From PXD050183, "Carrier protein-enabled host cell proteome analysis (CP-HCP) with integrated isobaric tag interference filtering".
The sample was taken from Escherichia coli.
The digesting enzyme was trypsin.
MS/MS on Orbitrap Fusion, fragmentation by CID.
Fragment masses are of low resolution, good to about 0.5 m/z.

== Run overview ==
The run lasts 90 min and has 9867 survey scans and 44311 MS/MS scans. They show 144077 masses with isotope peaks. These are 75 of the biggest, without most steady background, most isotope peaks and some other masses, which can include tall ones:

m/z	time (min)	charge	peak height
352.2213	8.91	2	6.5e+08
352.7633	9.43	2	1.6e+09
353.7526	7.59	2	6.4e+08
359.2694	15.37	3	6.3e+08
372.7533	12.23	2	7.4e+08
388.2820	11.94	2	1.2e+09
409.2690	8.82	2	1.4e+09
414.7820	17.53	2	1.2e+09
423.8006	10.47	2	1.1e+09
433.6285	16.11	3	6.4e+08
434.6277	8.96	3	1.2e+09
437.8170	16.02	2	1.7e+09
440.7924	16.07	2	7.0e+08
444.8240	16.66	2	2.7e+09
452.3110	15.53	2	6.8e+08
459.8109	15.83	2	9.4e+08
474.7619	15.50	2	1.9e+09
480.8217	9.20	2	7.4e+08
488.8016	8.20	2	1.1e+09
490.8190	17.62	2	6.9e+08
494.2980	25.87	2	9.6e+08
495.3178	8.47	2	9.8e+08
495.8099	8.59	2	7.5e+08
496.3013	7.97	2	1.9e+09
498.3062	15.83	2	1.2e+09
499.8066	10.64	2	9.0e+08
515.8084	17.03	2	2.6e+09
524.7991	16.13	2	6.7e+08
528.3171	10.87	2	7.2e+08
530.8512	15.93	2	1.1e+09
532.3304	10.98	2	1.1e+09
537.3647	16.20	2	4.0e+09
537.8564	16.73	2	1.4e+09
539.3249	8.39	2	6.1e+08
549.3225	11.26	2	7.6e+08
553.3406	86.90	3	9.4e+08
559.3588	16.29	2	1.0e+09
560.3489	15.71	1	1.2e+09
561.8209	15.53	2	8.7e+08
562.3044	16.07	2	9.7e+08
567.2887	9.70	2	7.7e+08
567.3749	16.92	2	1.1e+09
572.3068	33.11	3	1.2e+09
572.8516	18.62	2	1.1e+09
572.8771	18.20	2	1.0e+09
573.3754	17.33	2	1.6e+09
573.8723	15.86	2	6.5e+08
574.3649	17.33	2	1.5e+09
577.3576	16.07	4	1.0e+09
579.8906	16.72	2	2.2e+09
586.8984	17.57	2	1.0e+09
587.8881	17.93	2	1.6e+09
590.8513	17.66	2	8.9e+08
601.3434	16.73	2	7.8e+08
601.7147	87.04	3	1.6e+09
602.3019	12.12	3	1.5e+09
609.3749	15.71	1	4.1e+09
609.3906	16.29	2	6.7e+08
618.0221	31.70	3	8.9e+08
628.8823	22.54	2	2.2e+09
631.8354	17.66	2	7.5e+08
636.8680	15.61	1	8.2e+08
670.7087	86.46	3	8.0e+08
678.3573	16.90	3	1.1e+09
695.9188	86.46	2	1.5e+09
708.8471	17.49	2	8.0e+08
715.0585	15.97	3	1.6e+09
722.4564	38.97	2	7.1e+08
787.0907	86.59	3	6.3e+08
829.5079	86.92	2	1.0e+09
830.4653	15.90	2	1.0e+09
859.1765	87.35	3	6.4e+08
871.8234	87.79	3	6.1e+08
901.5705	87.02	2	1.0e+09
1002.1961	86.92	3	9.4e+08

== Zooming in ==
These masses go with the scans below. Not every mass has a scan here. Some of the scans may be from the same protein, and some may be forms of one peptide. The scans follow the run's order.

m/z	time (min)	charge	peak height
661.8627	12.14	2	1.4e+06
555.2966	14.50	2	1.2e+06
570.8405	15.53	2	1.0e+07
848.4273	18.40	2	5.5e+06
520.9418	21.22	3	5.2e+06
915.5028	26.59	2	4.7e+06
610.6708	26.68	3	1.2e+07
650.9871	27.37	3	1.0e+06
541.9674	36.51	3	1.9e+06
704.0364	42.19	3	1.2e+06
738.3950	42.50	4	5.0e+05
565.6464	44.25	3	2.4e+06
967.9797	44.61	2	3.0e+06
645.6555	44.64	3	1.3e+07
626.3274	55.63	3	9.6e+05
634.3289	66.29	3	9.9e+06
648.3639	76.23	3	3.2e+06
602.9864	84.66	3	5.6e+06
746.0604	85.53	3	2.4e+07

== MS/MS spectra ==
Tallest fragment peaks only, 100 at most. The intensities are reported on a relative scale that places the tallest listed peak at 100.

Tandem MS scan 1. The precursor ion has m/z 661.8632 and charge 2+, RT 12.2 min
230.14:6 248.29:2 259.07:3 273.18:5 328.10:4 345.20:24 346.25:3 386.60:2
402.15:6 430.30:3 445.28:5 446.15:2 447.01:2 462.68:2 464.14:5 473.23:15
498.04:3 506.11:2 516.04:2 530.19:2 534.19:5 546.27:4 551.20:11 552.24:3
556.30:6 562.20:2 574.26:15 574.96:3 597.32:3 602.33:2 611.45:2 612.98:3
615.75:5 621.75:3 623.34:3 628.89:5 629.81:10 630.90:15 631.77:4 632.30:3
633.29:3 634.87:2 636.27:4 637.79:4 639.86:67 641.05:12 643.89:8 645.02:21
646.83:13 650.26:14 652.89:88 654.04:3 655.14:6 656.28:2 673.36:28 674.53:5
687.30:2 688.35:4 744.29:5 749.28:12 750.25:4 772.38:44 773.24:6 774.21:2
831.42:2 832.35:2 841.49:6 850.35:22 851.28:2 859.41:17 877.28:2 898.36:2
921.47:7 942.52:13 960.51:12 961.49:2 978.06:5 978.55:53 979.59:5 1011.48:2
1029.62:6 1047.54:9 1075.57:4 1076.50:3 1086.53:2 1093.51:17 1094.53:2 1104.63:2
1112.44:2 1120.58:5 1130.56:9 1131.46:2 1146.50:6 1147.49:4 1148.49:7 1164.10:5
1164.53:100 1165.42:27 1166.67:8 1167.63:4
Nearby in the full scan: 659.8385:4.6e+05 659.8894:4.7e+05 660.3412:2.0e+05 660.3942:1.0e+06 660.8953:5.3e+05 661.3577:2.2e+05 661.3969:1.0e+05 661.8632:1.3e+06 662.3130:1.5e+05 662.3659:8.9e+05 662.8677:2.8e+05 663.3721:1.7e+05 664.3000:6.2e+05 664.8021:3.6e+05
Best candidate: (+229.16)-DGATVVSTSTR
Estimated confidence: confident
Protein: Aconitate hydratase B (acnB, P36683)
Peaks accounted for:
652.89	prec-H2O++
978.55	y10
772.38	b6
673.36	b5
345.20	b1
850.35	y8
859.41	b7
473.23	b3
574.26	b4
650.26	y6
942.52	b8-H2O
749.28	y7
960.51	b8
551.20	y5
1130.56	b10-H2O
1047.54	b9
921.47	y9
1148.49	b10
402.15	b2
556.30	b4-H2O
841.49	b7-H2O
773.24	b6 13C
464.14	y4
1120.58	a10
445.28	a3
534.19	y5-NH3
674.53	b5 13C
979.59	y10 13C
546.27	a4
750.25	y7 13C
632.30	y6-H2O
259.07	y2-NH3
552.24	y5 13C
851.28	y8 13C
1131.46	b10-H2O 13C

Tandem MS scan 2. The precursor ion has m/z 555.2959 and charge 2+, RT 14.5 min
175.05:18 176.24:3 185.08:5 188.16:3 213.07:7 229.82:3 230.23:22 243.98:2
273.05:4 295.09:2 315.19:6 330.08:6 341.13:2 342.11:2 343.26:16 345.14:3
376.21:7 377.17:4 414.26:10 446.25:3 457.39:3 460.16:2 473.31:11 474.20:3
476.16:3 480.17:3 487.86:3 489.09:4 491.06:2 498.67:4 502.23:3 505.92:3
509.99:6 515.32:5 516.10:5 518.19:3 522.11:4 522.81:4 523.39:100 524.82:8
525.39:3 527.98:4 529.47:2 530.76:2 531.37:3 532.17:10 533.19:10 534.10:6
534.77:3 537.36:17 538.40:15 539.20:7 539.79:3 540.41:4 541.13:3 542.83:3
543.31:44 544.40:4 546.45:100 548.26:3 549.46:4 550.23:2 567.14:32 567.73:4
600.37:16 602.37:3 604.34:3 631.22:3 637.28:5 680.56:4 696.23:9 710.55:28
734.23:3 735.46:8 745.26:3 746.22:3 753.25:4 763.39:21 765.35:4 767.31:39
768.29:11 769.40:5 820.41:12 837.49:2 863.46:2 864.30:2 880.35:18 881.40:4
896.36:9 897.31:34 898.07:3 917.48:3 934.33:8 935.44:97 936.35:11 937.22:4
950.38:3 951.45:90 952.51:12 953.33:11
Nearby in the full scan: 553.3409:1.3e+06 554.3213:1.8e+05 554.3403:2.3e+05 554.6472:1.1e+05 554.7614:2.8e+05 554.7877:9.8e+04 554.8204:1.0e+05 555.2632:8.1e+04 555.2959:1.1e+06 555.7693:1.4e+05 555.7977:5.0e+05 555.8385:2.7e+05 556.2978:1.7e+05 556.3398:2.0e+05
Best candidate: (+229.16)-IAEGYGDR
Estimated confidence: confident
Protein: Aconitate hydratase B (acnB, P36683)
Peaks accounted for:
546.45	prec-H2O++
935.44	b7
543.31	b3
767.31	y7
567.14	y5
763.39	b5
175.05	y1
600.37	b4
343.26	b1
820.41	b6
936.35	b7 13C
768.29	y7 13C
414.26	b2
696.23	y6
330.08	y3-NH3
315.19	a1
515.32	a3
544.40	b3 13C
273.05	y2-NH3
525.39	b3-H2O
917.48	b7-H2O

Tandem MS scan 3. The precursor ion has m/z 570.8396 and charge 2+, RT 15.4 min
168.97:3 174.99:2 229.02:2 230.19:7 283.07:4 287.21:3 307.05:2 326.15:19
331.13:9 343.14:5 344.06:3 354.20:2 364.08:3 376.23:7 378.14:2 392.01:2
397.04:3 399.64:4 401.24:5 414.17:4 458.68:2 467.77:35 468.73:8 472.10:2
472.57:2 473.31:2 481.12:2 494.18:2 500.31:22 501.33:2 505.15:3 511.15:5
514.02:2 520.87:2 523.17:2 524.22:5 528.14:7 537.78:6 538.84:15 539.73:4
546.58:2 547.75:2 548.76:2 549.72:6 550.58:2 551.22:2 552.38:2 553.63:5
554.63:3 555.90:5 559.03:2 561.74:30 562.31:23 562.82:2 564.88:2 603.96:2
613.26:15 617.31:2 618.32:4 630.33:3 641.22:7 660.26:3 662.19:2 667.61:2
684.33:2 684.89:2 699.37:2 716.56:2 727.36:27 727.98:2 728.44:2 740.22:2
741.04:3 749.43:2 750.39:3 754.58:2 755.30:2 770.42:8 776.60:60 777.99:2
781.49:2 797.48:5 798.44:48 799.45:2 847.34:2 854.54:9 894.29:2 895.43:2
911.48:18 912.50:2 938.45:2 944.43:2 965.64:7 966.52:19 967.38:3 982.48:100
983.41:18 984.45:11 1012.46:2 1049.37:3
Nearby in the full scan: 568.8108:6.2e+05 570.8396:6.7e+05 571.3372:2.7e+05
Best candidate: (+229.16)-GGGVINAPAR
Estimated confidence: confident
Protein: Acetolactate synthase isozyme 1 large subunit (ilvB, P08142)
Peaks accounted for:
798.44	b7
561.74	prec-H2O++
727.36	b6
500.31	b4
326.15	b2-H2O or y3-NH3
966.52	b9
613.26	b5
854.54	y9
528.14	y5
641.22	y6
343.14	y3
401.24	b3
797.48	y8
414.17	y4
967.38	b9 13C
287.21	b1
174.99	y1
781.49	b7-NH3
799.45	b7 13C
501.33	b4 13C

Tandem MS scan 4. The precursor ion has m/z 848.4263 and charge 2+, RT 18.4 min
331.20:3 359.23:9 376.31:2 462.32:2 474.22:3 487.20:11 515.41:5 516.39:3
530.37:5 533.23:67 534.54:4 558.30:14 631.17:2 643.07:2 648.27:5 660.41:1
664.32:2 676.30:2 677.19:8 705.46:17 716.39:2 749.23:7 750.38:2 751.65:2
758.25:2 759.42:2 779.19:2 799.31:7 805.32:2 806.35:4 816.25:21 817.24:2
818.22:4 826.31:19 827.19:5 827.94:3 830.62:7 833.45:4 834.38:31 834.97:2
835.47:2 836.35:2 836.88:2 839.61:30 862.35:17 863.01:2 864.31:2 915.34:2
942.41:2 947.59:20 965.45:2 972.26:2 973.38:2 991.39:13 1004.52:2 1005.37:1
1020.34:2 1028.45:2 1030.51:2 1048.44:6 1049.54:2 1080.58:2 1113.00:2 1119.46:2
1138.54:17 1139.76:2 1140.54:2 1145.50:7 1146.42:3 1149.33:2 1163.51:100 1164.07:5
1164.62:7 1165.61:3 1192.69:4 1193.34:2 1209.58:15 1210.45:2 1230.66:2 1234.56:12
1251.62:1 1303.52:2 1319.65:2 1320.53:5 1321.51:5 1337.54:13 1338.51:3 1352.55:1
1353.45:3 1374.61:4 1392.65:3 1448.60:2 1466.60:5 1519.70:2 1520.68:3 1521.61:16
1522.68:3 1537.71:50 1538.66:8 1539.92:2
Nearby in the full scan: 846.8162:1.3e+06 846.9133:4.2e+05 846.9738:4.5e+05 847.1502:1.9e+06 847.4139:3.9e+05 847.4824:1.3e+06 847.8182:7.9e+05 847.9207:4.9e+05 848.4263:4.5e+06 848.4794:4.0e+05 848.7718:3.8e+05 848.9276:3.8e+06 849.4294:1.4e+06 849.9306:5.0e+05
Best candidate: (+229.16)-EQAFELTDASAER
Estimated confidence: confident
Protein: Aconitate hydratase B (acnB, P36683)
Peaks accounted for:
1163.51	b8
533.23	y5
834.38	b5
839.61	prec-H2O++
816.25	b5-H2O
947.59	b6
705.46	b4
862.35	y8
1138.54	y10
1521.61	b12
1209.58	y11
558.30	b3
1337.54	y12
991.39	y9
1234.56	b9
487.20	b2
359.23	b1
677.19	a4
749.23	y7
1145.50	b8-H2O
1048.44	b7
1321.51	b10
648.27	y6
1320.53	y12-NH3
530.37	a3
1374.61	b11-H2O
806.35	a5
1338.51	y12 13C
1522.68	b12 13C
1392.65	b11
331.20	a1
1030.51	b7-H2O
817.24	b5-H2O 13C
1210.45	y11 13C
750.38	y7 13C
973.38	y9-H2O
1049.54	b7 13C

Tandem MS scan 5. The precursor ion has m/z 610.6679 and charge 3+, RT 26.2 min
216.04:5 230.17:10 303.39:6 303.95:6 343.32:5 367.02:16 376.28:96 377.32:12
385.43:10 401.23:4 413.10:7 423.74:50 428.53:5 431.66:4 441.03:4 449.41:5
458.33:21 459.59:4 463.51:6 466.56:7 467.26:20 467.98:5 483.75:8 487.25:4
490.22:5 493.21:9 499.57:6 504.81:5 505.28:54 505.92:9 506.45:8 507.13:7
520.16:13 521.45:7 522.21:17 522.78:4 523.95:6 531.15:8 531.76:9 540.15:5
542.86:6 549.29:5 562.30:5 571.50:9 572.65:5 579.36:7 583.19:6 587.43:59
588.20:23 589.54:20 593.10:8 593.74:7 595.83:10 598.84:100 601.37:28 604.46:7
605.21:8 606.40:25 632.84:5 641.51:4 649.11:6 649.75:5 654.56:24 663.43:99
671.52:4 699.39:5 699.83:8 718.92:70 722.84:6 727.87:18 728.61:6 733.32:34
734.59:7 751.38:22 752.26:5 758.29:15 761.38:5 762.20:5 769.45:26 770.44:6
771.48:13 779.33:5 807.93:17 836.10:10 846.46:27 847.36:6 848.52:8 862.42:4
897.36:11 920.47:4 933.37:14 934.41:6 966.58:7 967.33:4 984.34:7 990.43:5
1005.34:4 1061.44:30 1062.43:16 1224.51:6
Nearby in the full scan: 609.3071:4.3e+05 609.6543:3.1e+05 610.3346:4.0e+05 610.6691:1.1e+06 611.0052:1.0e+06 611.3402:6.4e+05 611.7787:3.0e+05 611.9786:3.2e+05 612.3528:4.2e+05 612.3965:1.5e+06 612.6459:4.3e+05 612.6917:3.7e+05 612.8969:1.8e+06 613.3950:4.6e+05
Best candidate: (+229.16)-NFNQLSQYTEK(+229.16)
Estimated confidence: confident
Protein: Aconitate hydratase B (acnB, P36683)
Peaks accounted for:
663.43	b9++
376.28	y1
718.92	b10-H2O++
505.28	y2
423.74	b5++
733.32	b4
1061.44	b7
846.46	b5
769.45	y4
606.40	y3
654.56	b9-H2O++
751.38	y4-H2O
458.33	b6-H2O++
467.26	b6++
727.87	b10++
1062.43	b7 13C
933.37	b6
377.32	y1 13C
897.36	y5
385.43	y4++
531.76	b7++
493.21	y6++
847.36	b5 13C
934.41	b6 13C
770.44	y4 13C
752.26	y4-H2O 13C
449.41	y5++
549.29	y7++

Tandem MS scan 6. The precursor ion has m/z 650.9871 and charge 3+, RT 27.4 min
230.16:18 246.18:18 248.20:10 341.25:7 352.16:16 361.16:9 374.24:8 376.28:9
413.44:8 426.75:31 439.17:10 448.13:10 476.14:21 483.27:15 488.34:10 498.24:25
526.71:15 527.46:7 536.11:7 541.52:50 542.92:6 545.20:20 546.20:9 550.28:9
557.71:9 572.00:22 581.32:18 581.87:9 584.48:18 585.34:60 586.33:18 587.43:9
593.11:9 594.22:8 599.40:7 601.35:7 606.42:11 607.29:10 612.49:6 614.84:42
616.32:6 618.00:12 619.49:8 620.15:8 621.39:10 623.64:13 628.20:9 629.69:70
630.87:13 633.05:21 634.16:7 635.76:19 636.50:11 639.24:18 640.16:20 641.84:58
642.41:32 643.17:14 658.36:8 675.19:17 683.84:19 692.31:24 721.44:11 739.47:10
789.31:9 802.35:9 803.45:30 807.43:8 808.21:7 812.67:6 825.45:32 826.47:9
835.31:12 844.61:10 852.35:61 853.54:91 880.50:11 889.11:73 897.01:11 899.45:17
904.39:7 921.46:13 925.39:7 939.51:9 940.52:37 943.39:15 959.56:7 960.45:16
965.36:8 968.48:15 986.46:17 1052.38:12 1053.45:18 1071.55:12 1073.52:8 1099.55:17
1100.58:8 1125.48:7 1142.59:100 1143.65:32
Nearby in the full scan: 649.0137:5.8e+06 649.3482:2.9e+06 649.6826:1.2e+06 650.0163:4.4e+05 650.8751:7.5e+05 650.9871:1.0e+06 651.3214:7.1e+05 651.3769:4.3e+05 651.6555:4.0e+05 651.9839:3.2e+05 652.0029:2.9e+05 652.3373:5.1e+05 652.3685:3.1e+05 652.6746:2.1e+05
Best candidate: (+229.16)-IEIPGC(+57.02)SLC(+57.02)M(+15.99)GNQAR
Estimated confidence: confident
Protein: Aconitate hydratase B (acnB, P36683)
Peaks accounted for:
853.54	b13++
889.11	b14++
852.35	y7
585.34	b3
541.52	b8-H2O++
426.75	y7++
692.31	y6
545.20	y5
683.84	y12++
586.33	b3 13C
246.18	y2
1099.55	b8
986.46	b7
899.45	b6
483.27	y8++
526.71	y9++
1052.38	y9
721.44	b5-H2O
488.34	y4
739.47	b5
550.28	b8++
789.31	b12++
546.20	y5 13C
374.24	y3
1100.58	b8 13C
965.36	y8

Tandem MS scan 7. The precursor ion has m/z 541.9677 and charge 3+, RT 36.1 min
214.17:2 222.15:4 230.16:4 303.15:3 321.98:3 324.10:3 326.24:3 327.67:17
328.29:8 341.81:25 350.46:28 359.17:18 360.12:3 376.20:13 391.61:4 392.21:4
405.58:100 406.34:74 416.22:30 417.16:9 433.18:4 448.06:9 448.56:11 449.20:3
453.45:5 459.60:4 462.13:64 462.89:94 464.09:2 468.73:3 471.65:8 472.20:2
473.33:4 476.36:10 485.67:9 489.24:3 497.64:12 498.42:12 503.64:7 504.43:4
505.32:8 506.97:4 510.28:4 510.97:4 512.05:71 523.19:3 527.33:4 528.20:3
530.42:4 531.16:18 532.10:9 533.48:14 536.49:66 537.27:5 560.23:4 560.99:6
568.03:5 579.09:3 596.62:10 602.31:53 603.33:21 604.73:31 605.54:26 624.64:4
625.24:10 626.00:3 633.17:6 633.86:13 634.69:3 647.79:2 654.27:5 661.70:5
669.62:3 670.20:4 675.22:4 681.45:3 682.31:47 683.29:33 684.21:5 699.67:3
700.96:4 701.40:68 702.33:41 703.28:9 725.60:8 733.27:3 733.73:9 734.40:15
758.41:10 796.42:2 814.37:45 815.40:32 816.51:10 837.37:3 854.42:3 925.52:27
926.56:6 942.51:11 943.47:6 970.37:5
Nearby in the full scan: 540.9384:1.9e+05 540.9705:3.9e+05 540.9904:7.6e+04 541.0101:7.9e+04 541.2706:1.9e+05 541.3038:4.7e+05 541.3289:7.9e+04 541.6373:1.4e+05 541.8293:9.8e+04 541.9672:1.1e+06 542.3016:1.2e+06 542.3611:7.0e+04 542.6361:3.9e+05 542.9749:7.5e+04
Best candidate: (+229.16)-EWHQLVADLQR
Estimated confidence: confident
Protein: Acetolactate synthase isozyme 1 large subunit (ilvB, P08142)
Peaks accounted for:
405.58	b4++
512.05	b6++
701.40	y6
462.13	b5++
602.31	y5
682.31	b3
814.37	y7
702.33	y6 13C
604.73	b8++
416.22	y3
925.52	y8-NH3
341.81	b3++
603.33	y5 13C
531.16	y4
359.17	b1
942.51	y8
417.16	y3 13C
725.60	b10++
943.47	y8 13C
926.56	y8-NH3 13C
654.27	a3
303.15	y2
360.12	b1 13C

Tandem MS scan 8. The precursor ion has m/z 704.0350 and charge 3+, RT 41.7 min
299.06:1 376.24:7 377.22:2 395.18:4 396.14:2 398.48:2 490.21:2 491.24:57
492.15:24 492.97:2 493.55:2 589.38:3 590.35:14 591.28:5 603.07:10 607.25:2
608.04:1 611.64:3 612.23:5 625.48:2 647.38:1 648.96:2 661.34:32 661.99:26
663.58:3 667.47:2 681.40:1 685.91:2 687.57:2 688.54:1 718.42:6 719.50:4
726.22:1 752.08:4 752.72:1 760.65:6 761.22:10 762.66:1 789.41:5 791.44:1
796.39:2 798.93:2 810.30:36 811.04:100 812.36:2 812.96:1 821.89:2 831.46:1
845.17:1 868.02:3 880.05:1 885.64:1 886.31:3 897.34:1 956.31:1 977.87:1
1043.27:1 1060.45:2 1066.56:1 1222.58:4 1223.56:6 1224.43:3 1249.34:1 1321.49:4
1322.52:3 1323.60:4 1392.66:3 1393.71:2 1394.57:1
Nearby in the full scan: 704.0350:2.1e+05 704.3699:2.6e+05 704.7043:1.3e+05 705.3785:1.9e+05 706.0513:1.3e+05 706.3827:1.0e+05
Best candidate: LPTPEEYQTYVAQVDK(+229.16)
Estimated confidence: probable
Protein: Aconitate hydratase B (acnB, P36683)
Peaks accounted for:
491.24	y2
810.30	b14++
661.34	b11++
492.15	y2 13C
590.35	y3
761.22	b13++
603.07	b10-H2O++
376.24	y1
718.42	y4
591.28	y3 13C
789.41	y5
612.23	b10++
1321.49	b11
1222.58	b10
395.18	y5++
868.02	b15++
1322.52	b11 13C
1392.66	b12
1393.71	b12 13C
812.36	b7-H2O
377.22	y1 13C

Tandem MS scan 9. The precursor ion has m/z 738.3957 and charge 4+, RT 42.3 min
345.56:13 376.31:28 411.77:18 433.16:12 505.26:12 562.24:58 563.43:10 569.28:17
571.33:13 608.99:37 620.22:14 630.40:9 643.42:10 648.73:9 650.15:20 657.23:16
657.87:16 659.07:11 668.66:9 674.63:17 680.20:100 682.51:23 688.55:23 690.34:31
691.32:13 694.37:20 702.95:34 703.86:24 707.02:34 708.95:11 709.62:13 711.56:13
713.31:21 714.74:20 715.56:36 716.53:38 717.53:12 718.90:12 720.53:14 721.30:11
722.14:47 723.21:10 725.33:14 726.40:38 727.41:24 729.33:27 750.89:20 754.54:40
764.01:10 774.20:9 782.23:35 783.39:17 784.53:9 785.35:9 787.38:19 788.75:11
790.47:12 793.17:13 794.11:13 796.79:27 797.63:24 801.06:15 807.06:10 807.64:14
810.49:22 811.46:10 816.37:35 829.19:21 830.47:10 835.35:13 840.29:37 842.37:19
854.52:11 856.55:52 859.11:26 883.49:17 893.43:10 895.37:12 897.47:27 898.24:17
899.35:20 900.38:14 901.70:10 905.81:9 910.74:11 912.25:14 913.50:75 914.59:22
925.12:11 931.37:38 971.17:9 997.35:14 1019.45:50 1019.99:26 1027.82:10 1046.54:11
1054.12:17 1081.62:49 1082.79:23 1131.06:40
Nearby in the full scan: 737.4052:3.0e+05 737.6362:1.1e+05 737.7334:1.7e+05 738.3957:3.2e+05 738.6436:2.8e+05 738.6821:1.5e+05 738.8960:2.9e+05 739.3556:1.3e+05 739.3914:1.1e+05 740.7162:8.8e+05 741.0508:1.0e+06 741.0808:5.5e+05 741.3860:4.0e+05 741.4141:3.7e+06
Best candidate: (+229.16)-EPILC(+57.02)APNDPDDARPLSAVQGEK(+229.16)
Estimated confidence: confident
Protein: Aconitate hydratase B (acnB, P36683)
Peaks accounted for:
680.20	y17+++
913.50	b6
562.24	y3
856.55	y14++
1019.45	y17++
1081.62	b18++
1131.06	b19++
726.40	b11++
690.34	y4
376.31	y1
897.47	b14++
682.51	b4
914.59	b6 13C
842.37	b5 or y6-H2O
569.28	b3
691.32	y4 13C
505.26	y2
563.43	y3 13C
971.17	y16++

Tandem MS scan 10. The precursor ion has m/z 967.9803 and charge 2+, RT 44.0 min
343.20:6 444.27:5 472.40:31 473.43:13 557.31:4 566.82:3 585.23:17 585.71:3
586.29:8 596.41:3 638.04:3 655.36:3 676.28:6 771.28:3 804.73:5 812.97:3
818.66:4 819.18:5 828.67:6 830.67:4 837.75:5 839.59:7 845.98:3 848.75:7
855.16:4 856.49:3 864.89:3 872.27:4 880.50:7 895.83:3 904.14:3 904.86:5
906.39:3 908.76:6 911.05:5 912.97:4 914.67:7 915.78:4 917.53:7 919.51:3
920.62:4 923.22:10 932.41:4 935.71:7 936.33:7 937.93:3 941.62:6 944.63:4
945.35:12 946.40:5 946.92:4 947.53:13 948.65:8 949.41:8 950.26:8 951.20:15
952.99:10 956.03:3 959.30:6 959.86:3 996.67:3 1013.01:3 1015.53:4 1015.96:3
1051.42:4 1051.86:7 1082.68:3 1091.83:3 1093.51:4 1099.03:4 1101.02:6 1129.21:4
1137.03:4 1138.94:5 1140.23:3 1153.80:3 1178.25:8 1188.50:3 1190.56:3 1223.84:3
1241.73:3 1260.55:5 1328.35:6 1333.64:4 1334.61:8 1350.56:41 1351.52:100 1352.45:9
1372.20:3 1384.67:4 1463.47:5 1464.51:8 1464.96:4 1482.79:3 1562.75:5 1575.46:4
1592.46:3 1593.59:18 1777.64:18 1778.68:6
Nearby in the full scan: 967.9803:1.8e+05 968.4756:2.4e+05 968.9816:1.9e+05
Best candidate: (+229.16)-IEIPGC(+57.02)SLC(+57.02)MGNQAR
Estimated confidence: probable
Protein: Aconitate hydratase B (acnB, P36683)
Peaks accounted for:
1350.56	y12
472.40	b2
585.23	b3
473.43	b2 13C
343.20	b1
676.28	y6
444.27	a2
932.41	y8-NH3
557.31	a3
1241.73	b9-H2O

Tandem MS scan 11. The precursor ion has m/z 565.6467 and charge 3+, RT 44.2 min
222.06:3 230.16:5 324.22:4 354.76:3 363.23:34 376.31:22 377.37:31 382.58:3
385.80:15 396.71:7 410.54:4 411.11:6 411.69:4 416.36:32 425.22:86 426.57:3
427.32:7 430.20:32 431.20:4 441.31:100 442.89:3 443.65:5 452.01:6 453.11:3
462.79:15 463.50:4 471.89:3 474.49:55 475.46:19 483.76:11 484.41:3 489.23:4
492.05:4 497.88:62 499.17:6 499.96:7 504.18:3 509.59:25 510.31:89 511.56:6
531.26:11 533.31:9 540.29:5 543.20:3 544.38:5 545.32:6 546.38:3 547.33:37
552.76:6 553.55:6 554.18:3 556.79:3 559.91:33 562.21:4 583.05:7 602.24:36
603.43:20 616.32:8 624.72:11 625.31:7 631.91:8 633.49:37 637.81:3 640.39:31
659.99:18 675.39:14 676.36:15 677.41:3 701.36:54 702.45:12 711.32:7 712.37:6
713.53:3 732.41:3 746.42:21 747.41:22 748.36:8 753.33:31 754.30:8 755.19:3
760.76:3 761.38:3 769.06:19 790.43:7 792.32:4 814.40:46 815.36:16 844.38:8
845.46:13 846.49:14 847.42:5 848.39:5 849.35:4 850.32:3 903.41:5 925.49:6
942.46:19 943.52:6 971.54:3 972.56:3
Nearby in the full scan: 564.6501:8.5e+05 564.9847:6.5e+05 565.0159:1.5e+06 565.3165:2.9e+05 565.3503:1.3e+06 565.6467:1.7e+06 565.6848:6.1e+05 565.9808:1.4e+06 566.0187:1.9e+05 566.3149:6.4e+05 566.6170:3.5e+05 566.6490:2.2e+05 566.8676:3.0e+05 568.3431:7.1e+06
Compared with scan 7, the neutral mass is about 71.04 Da heavier. Recurring here: that scan's y3, y4, y5, y6, y7 and y8. Shifted by that mass, divided by the ion's charge: that scan's b1 to 430.20 (b2 here), b3 to 753.33 (b4 here), b3++ to 377.37 (b4++ here), b4++ to 441.31 (b5++ here), b5++ to 497.88 (b6++ here).
Best candidate: (+229.16)-AEWHQLVADLQR
Estimated confidence: confident
Protein: Acetolactate synthase isozyme 1 large subunit (ilvB, P08142)
Peaks accounted for:
441.31	b5++
497.88	b6++
701.36	y6
814.40	y7
547.33	b7++
633.49	y10++
602.24	y5
559.91	prec-H2O+++
430.20	b2
416.36	y3
377.37	b4++
640.39	b9++
753.33	b4
942.46	y8
815.36	y7 13C
462.79	y8-H2O++
702.45	y6 13C
531.26	y4
616.32	b3
754.30	b4 13C
943.52	y8 13C
540.29	y9++
431.20	b2 13C

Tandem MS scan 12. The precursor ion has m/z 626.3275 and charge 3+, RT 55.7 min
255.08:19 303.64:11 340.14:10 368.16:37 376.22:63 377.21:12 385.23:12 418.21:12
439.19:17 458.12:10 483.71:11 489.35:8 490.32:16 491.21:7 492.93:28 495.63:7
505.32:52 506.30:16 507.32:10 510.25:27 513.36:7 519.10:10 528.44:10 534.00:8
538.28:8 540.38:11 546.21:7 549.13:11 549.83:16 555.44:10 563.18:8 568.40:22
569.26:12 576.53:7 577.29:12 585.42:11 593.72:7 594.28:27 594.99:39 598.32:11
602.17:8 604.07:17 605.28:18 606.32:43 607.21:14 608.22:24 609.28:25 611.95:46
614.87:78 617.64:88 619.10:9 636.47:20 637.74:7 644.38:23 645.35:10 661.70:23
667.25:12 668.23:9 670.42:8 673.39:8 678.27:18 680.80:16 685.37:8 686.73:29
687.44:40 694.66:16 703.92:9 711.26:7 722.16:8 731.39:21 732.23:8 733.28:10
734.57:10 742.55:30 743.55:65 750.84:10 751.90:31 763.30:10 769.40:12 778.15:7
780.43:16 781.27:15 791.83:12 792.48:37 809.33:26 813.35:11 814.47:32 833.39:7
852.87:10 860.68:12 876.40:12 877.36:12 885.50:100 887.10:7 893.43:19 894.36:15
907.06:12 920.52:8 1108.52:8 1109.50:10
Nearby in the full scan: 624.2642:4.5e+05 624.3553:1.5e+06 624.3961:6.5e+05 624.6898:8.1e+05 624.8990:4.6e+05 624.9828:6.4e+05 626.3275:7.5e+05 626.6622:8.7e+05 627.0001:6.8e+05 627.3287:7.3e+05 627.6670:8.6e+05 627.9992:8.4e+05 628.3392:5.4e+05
Relative to scan 5, the neutral mass is about 46.98 Da heavier. Shared peaks include scan 5's y1, y2, y3, y4 and y6++. Shifted by that mass, divided by the ion's charge: that scan's b4 to 780.43 (b6 here), b5 to 893.43 (b7 here), b7 to 1108.52 (b9 here), b9++ to 686.73 (b11++ here).
Best candidate: YLNFNQLSQYTEK(+229.16)
Estimated confidence: confident
Protein: Aconitate hydratase B (acnB, P36683)
Peaks accounted for:
376.22	y1
505.32	y2
606.32	y3
742.55	b12-H2O++
686.73	b11++
492.93	y6++
636.47	b10++
893.43	b7
780.43	b6
506.30	y2 13C
607.21	y3 13C
769.40	y4
377.21	y1 13C
670.42	y9++
1108.52	b9
538.28	b4

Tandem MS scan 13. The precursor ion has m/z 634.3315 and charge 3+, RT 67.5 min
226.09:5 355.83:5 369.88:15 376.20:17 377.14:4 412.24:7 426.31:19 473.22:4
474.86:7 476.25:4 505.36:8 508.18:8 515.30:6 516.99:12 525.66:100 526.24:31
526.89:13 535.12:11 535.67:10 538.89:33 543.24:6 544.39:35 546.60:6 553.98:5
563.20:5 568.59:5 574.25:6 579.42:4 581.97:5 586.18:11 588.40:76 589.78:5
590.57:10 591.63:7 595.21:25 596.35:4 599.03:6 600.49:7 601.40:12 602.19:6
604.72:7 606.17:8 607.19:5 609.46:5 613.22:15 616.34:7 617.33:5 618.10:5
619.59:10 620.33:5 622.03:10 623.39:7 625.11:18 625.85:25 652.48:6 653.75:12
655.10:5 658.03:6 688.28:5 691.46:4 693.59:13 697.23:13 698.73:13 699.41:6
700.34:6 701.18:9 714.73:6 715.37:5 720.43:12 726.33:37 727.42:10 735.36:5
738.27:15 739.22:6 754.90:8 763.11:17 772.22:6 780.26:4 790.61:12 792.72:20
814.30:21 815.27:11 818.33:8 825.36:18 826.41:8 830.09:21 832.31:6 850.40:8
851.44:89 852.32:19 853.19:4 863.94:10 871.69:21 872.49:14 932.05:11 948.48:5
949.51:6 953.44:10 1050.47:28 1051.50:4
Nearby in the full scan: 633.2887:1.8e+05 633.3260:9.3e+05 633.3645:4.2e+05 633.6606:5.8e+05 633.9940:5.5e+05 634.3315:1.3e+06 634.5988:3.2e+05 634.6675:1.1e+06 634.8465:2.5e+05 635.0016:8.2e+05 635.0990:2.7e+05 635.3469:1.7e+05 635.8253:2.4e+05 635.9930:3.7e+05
Best candidate: (+229.16)-HIEELPQVMSDAFR
Estimated confidence: confident
Protein: Acetolactate synthase isozyme 1 large subunit (ilvB, P08142)
Peaks accounted for:
525.66	y9++
851.44	b5
588.40	b8++
726.33	y6
538.89	b7++
1050.47	y9
595.21	y5
426.31	b5++
852.32	b5 13C
825.36	y7
376.20	y3-NH3
369.88	b4++
738.27	b4
697.23	b10++
720.43	b4-H2O
653.75	b9++
790.61	b12++
863.94	b13++
953.44	y8
727.42	y6 13C
826.41	y7 13C
754.90	b11++
508.18	y4
739.22	b4 13C
609.46	b3
948.48	b6
377.14	y3-NH3 13C
596.35	y5 13C
1051.50	y9 13C

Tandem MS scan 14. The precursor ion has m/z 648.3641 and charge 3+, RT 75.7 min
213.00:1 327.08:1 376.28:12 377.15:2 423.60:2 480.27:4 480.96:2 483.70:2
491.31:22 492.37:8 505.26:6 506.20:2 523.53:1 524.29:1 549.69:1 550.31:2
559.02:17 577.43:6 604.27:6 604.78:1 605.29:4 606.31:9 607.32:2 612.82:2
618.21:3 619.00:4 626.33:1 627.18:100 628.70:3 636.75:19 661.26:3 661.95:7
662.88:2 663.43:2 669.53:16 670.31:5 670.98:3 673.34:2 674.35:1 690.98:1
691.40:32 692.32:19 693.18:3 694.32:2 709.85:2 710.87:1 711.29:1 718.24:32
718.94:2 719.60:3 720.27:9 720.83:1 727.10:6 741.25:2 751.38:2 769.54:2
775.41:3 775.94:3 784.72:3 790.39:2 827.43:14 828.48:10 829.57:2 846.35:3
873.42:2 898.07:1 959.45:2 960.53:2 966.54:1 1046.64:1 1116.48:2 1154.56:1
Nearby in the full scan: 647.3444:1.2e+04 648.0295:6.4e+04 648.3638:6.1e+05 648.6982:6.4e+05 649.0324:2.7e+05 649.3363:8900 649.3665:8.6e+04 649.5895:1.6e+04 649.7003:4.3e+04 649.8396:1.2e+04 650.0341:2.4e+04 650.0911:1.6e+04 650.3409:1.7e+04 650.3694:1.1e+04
Compared with scan 12, the neutral mass is about 66.11 Da heavier. Shared peaks include that scan's y1, y2 and y3. Moved by the same mass, divided by the ion's charge: scan 12's b4 to 604.27 (b3 here), b6 to 846.35 (b5 here), b7 to 959.45 (b6 here), b10++ to 669.53 (b9++ here), b11++ to 720.27 (b10++ here).
Best candidate: (+229.16)-LNFNQLSQYTEK(+229.16)
Estimated confidence: confident
Protein: Aconitate hydratase B (acnB, P36683)
Peaks accounted for:
718.24	b4
669.53	b9++
376.28	y1
720.27	b10++
606.31	y3
505.26	y2
604.27	b3
480.27	b6++
846.35	b5
775.41	b11-H2O++
959.45	b6
506.20	y2 13C
751.38	y4-H2O
607.32	y3 13C
377.15	y1 13C
960.53	b6 13C

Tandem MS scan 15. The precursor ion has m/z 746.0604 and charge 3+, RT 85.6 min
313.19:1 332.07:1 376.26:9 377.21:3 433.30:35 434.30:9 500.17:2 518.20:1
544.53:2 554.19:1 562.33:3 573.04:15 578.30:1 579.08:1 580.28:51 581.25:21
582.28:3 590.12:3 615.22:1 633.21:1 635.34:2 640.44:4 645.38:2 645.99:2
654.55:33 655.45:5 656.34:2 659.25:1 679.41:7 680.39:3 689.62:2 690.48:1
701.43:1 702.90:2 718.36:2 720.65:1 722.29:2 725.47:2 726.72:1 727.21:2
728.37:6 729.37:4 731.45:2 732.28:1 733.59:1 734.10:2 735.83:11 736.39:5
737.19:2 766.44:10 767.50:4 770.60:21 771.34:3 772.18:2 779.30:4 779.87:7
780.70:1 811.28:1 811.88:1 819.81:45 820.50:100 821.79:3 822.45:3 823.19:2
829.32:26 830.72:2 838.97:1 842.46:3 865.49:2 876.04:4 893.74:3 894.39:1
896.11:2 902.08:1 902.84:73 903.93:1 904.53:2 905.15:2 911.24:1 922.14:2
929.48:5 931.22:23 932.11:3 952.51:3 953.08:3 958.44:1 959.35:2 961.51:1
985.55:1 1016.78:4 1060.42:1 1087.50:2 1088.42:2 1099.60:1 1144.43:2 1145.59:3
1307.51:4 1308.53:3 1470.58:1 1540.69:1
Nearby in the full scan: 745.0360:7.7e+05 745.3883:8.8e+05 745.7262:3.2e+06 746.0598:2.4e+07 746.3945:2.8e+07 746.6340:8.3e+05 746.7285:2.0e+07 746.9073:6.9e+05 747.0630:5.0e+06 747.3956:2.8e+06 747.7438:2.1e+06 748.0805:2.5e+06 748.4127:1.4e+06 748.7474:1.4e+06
Best candidate: (+229.16)-DAAQLTEEGYYSVFGK(+229.16)
Estimated confidence: confident
Protein: Aconitate hydratase B (acnB, P36683)
Peaks accounted for:
902.84	b14++
580.28	y3
819.81	b13-H2O++
433.30	y2
654.55	b10++
829.32	b6 or b13++
931.22	b15++
581.25	y3 13C
770.60	b12-H2O++
573.04	b9++
735.83	b11++
766.44	y5
376.26	y1
434.30	y2 13C
679.41	y4
728.37	b5
929.48	y6
779.30	b12++
767.50	y5 13C
1307.51	b10
377.21	y1 13C
562.33	y3-H2O
680.39	y4 13C
1308.53	b10 13C
1144.43	b9

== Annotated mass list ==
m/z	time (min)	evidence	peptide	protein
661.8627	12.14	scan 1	(+229.16)-DGATVVSTSTR	acnB
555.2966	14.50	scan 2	(+229.16)-IAEGYGDR	acnB
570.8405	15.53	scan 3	(+229.16)-GGGVINAPAR	ilvB
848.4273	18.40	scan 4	(+229.16)-EQAFELTDASAER	acnB
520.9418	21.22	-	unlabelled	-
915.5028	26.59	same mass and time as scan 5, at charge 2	(+229.16)-NFNQLSQYTEK(+229.16)	acnB
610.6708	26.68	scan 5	(+229.16)-NFNQLSQYTEK(+229.16)	acnB
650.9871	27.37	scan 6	(+229.16)-IEIPGC(+57.02)SLC(+57.02)M(+15.99)GNQAR	acnB
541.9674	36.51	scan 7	(+229.16)-EWHQLVADLQR	ilvB
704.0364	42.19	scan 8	LPTPEEYQTYVAQVDK(+229.16)	acnB
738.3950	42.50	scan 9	(+229.16)-EPILC(+57.02)APNDPDDARPLSAVQGEK(+229.16)	acnB
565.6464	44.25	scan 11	(+229.16)-AEWHQLVADLQR	ilvB
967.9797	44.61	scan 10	(+229.16)-IEIPGC(+57.02)SLC(+57.02)MGNQAR	acnB
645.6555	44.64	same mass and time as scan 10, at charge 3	(+229.16)-IEIPGC(+57.02)SLC(+57.02)MGNQAR	acnB
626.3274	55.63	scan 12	YLNFNQLSQYTEK(+229.16)	acnB
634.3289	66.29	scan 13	(+229.16)-HIEELPQVMSDAFR	ilvB
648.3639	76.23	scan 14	(+229.16)-LNFNQLSQYTEK(+229.16)	acnB
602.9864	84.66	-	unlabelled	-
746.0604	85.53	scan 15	(+229.16)-DAAQLTEEGYYSVFGK(+229.16)	acnB

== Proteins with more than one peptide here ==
- Scans 1, 2, 4, 5, 6, 8, 9, 10, 12, 14 and 15: 10 peptides of Aconitate hydratase B (acnB, P36683). These scans cover residues 590-602, 631-638, 679-701, 744-759, 764-778, 781-791, 820-835 and 843-855 of its 865 residues.
- Scans 3, 7, 11 and 13: 4 peptides of Acetolactate synthase isozyme 1 large subunit (ilvB, P08142). These scans cover residues 143-156, 219-228 and 344-355 of its 562 residues.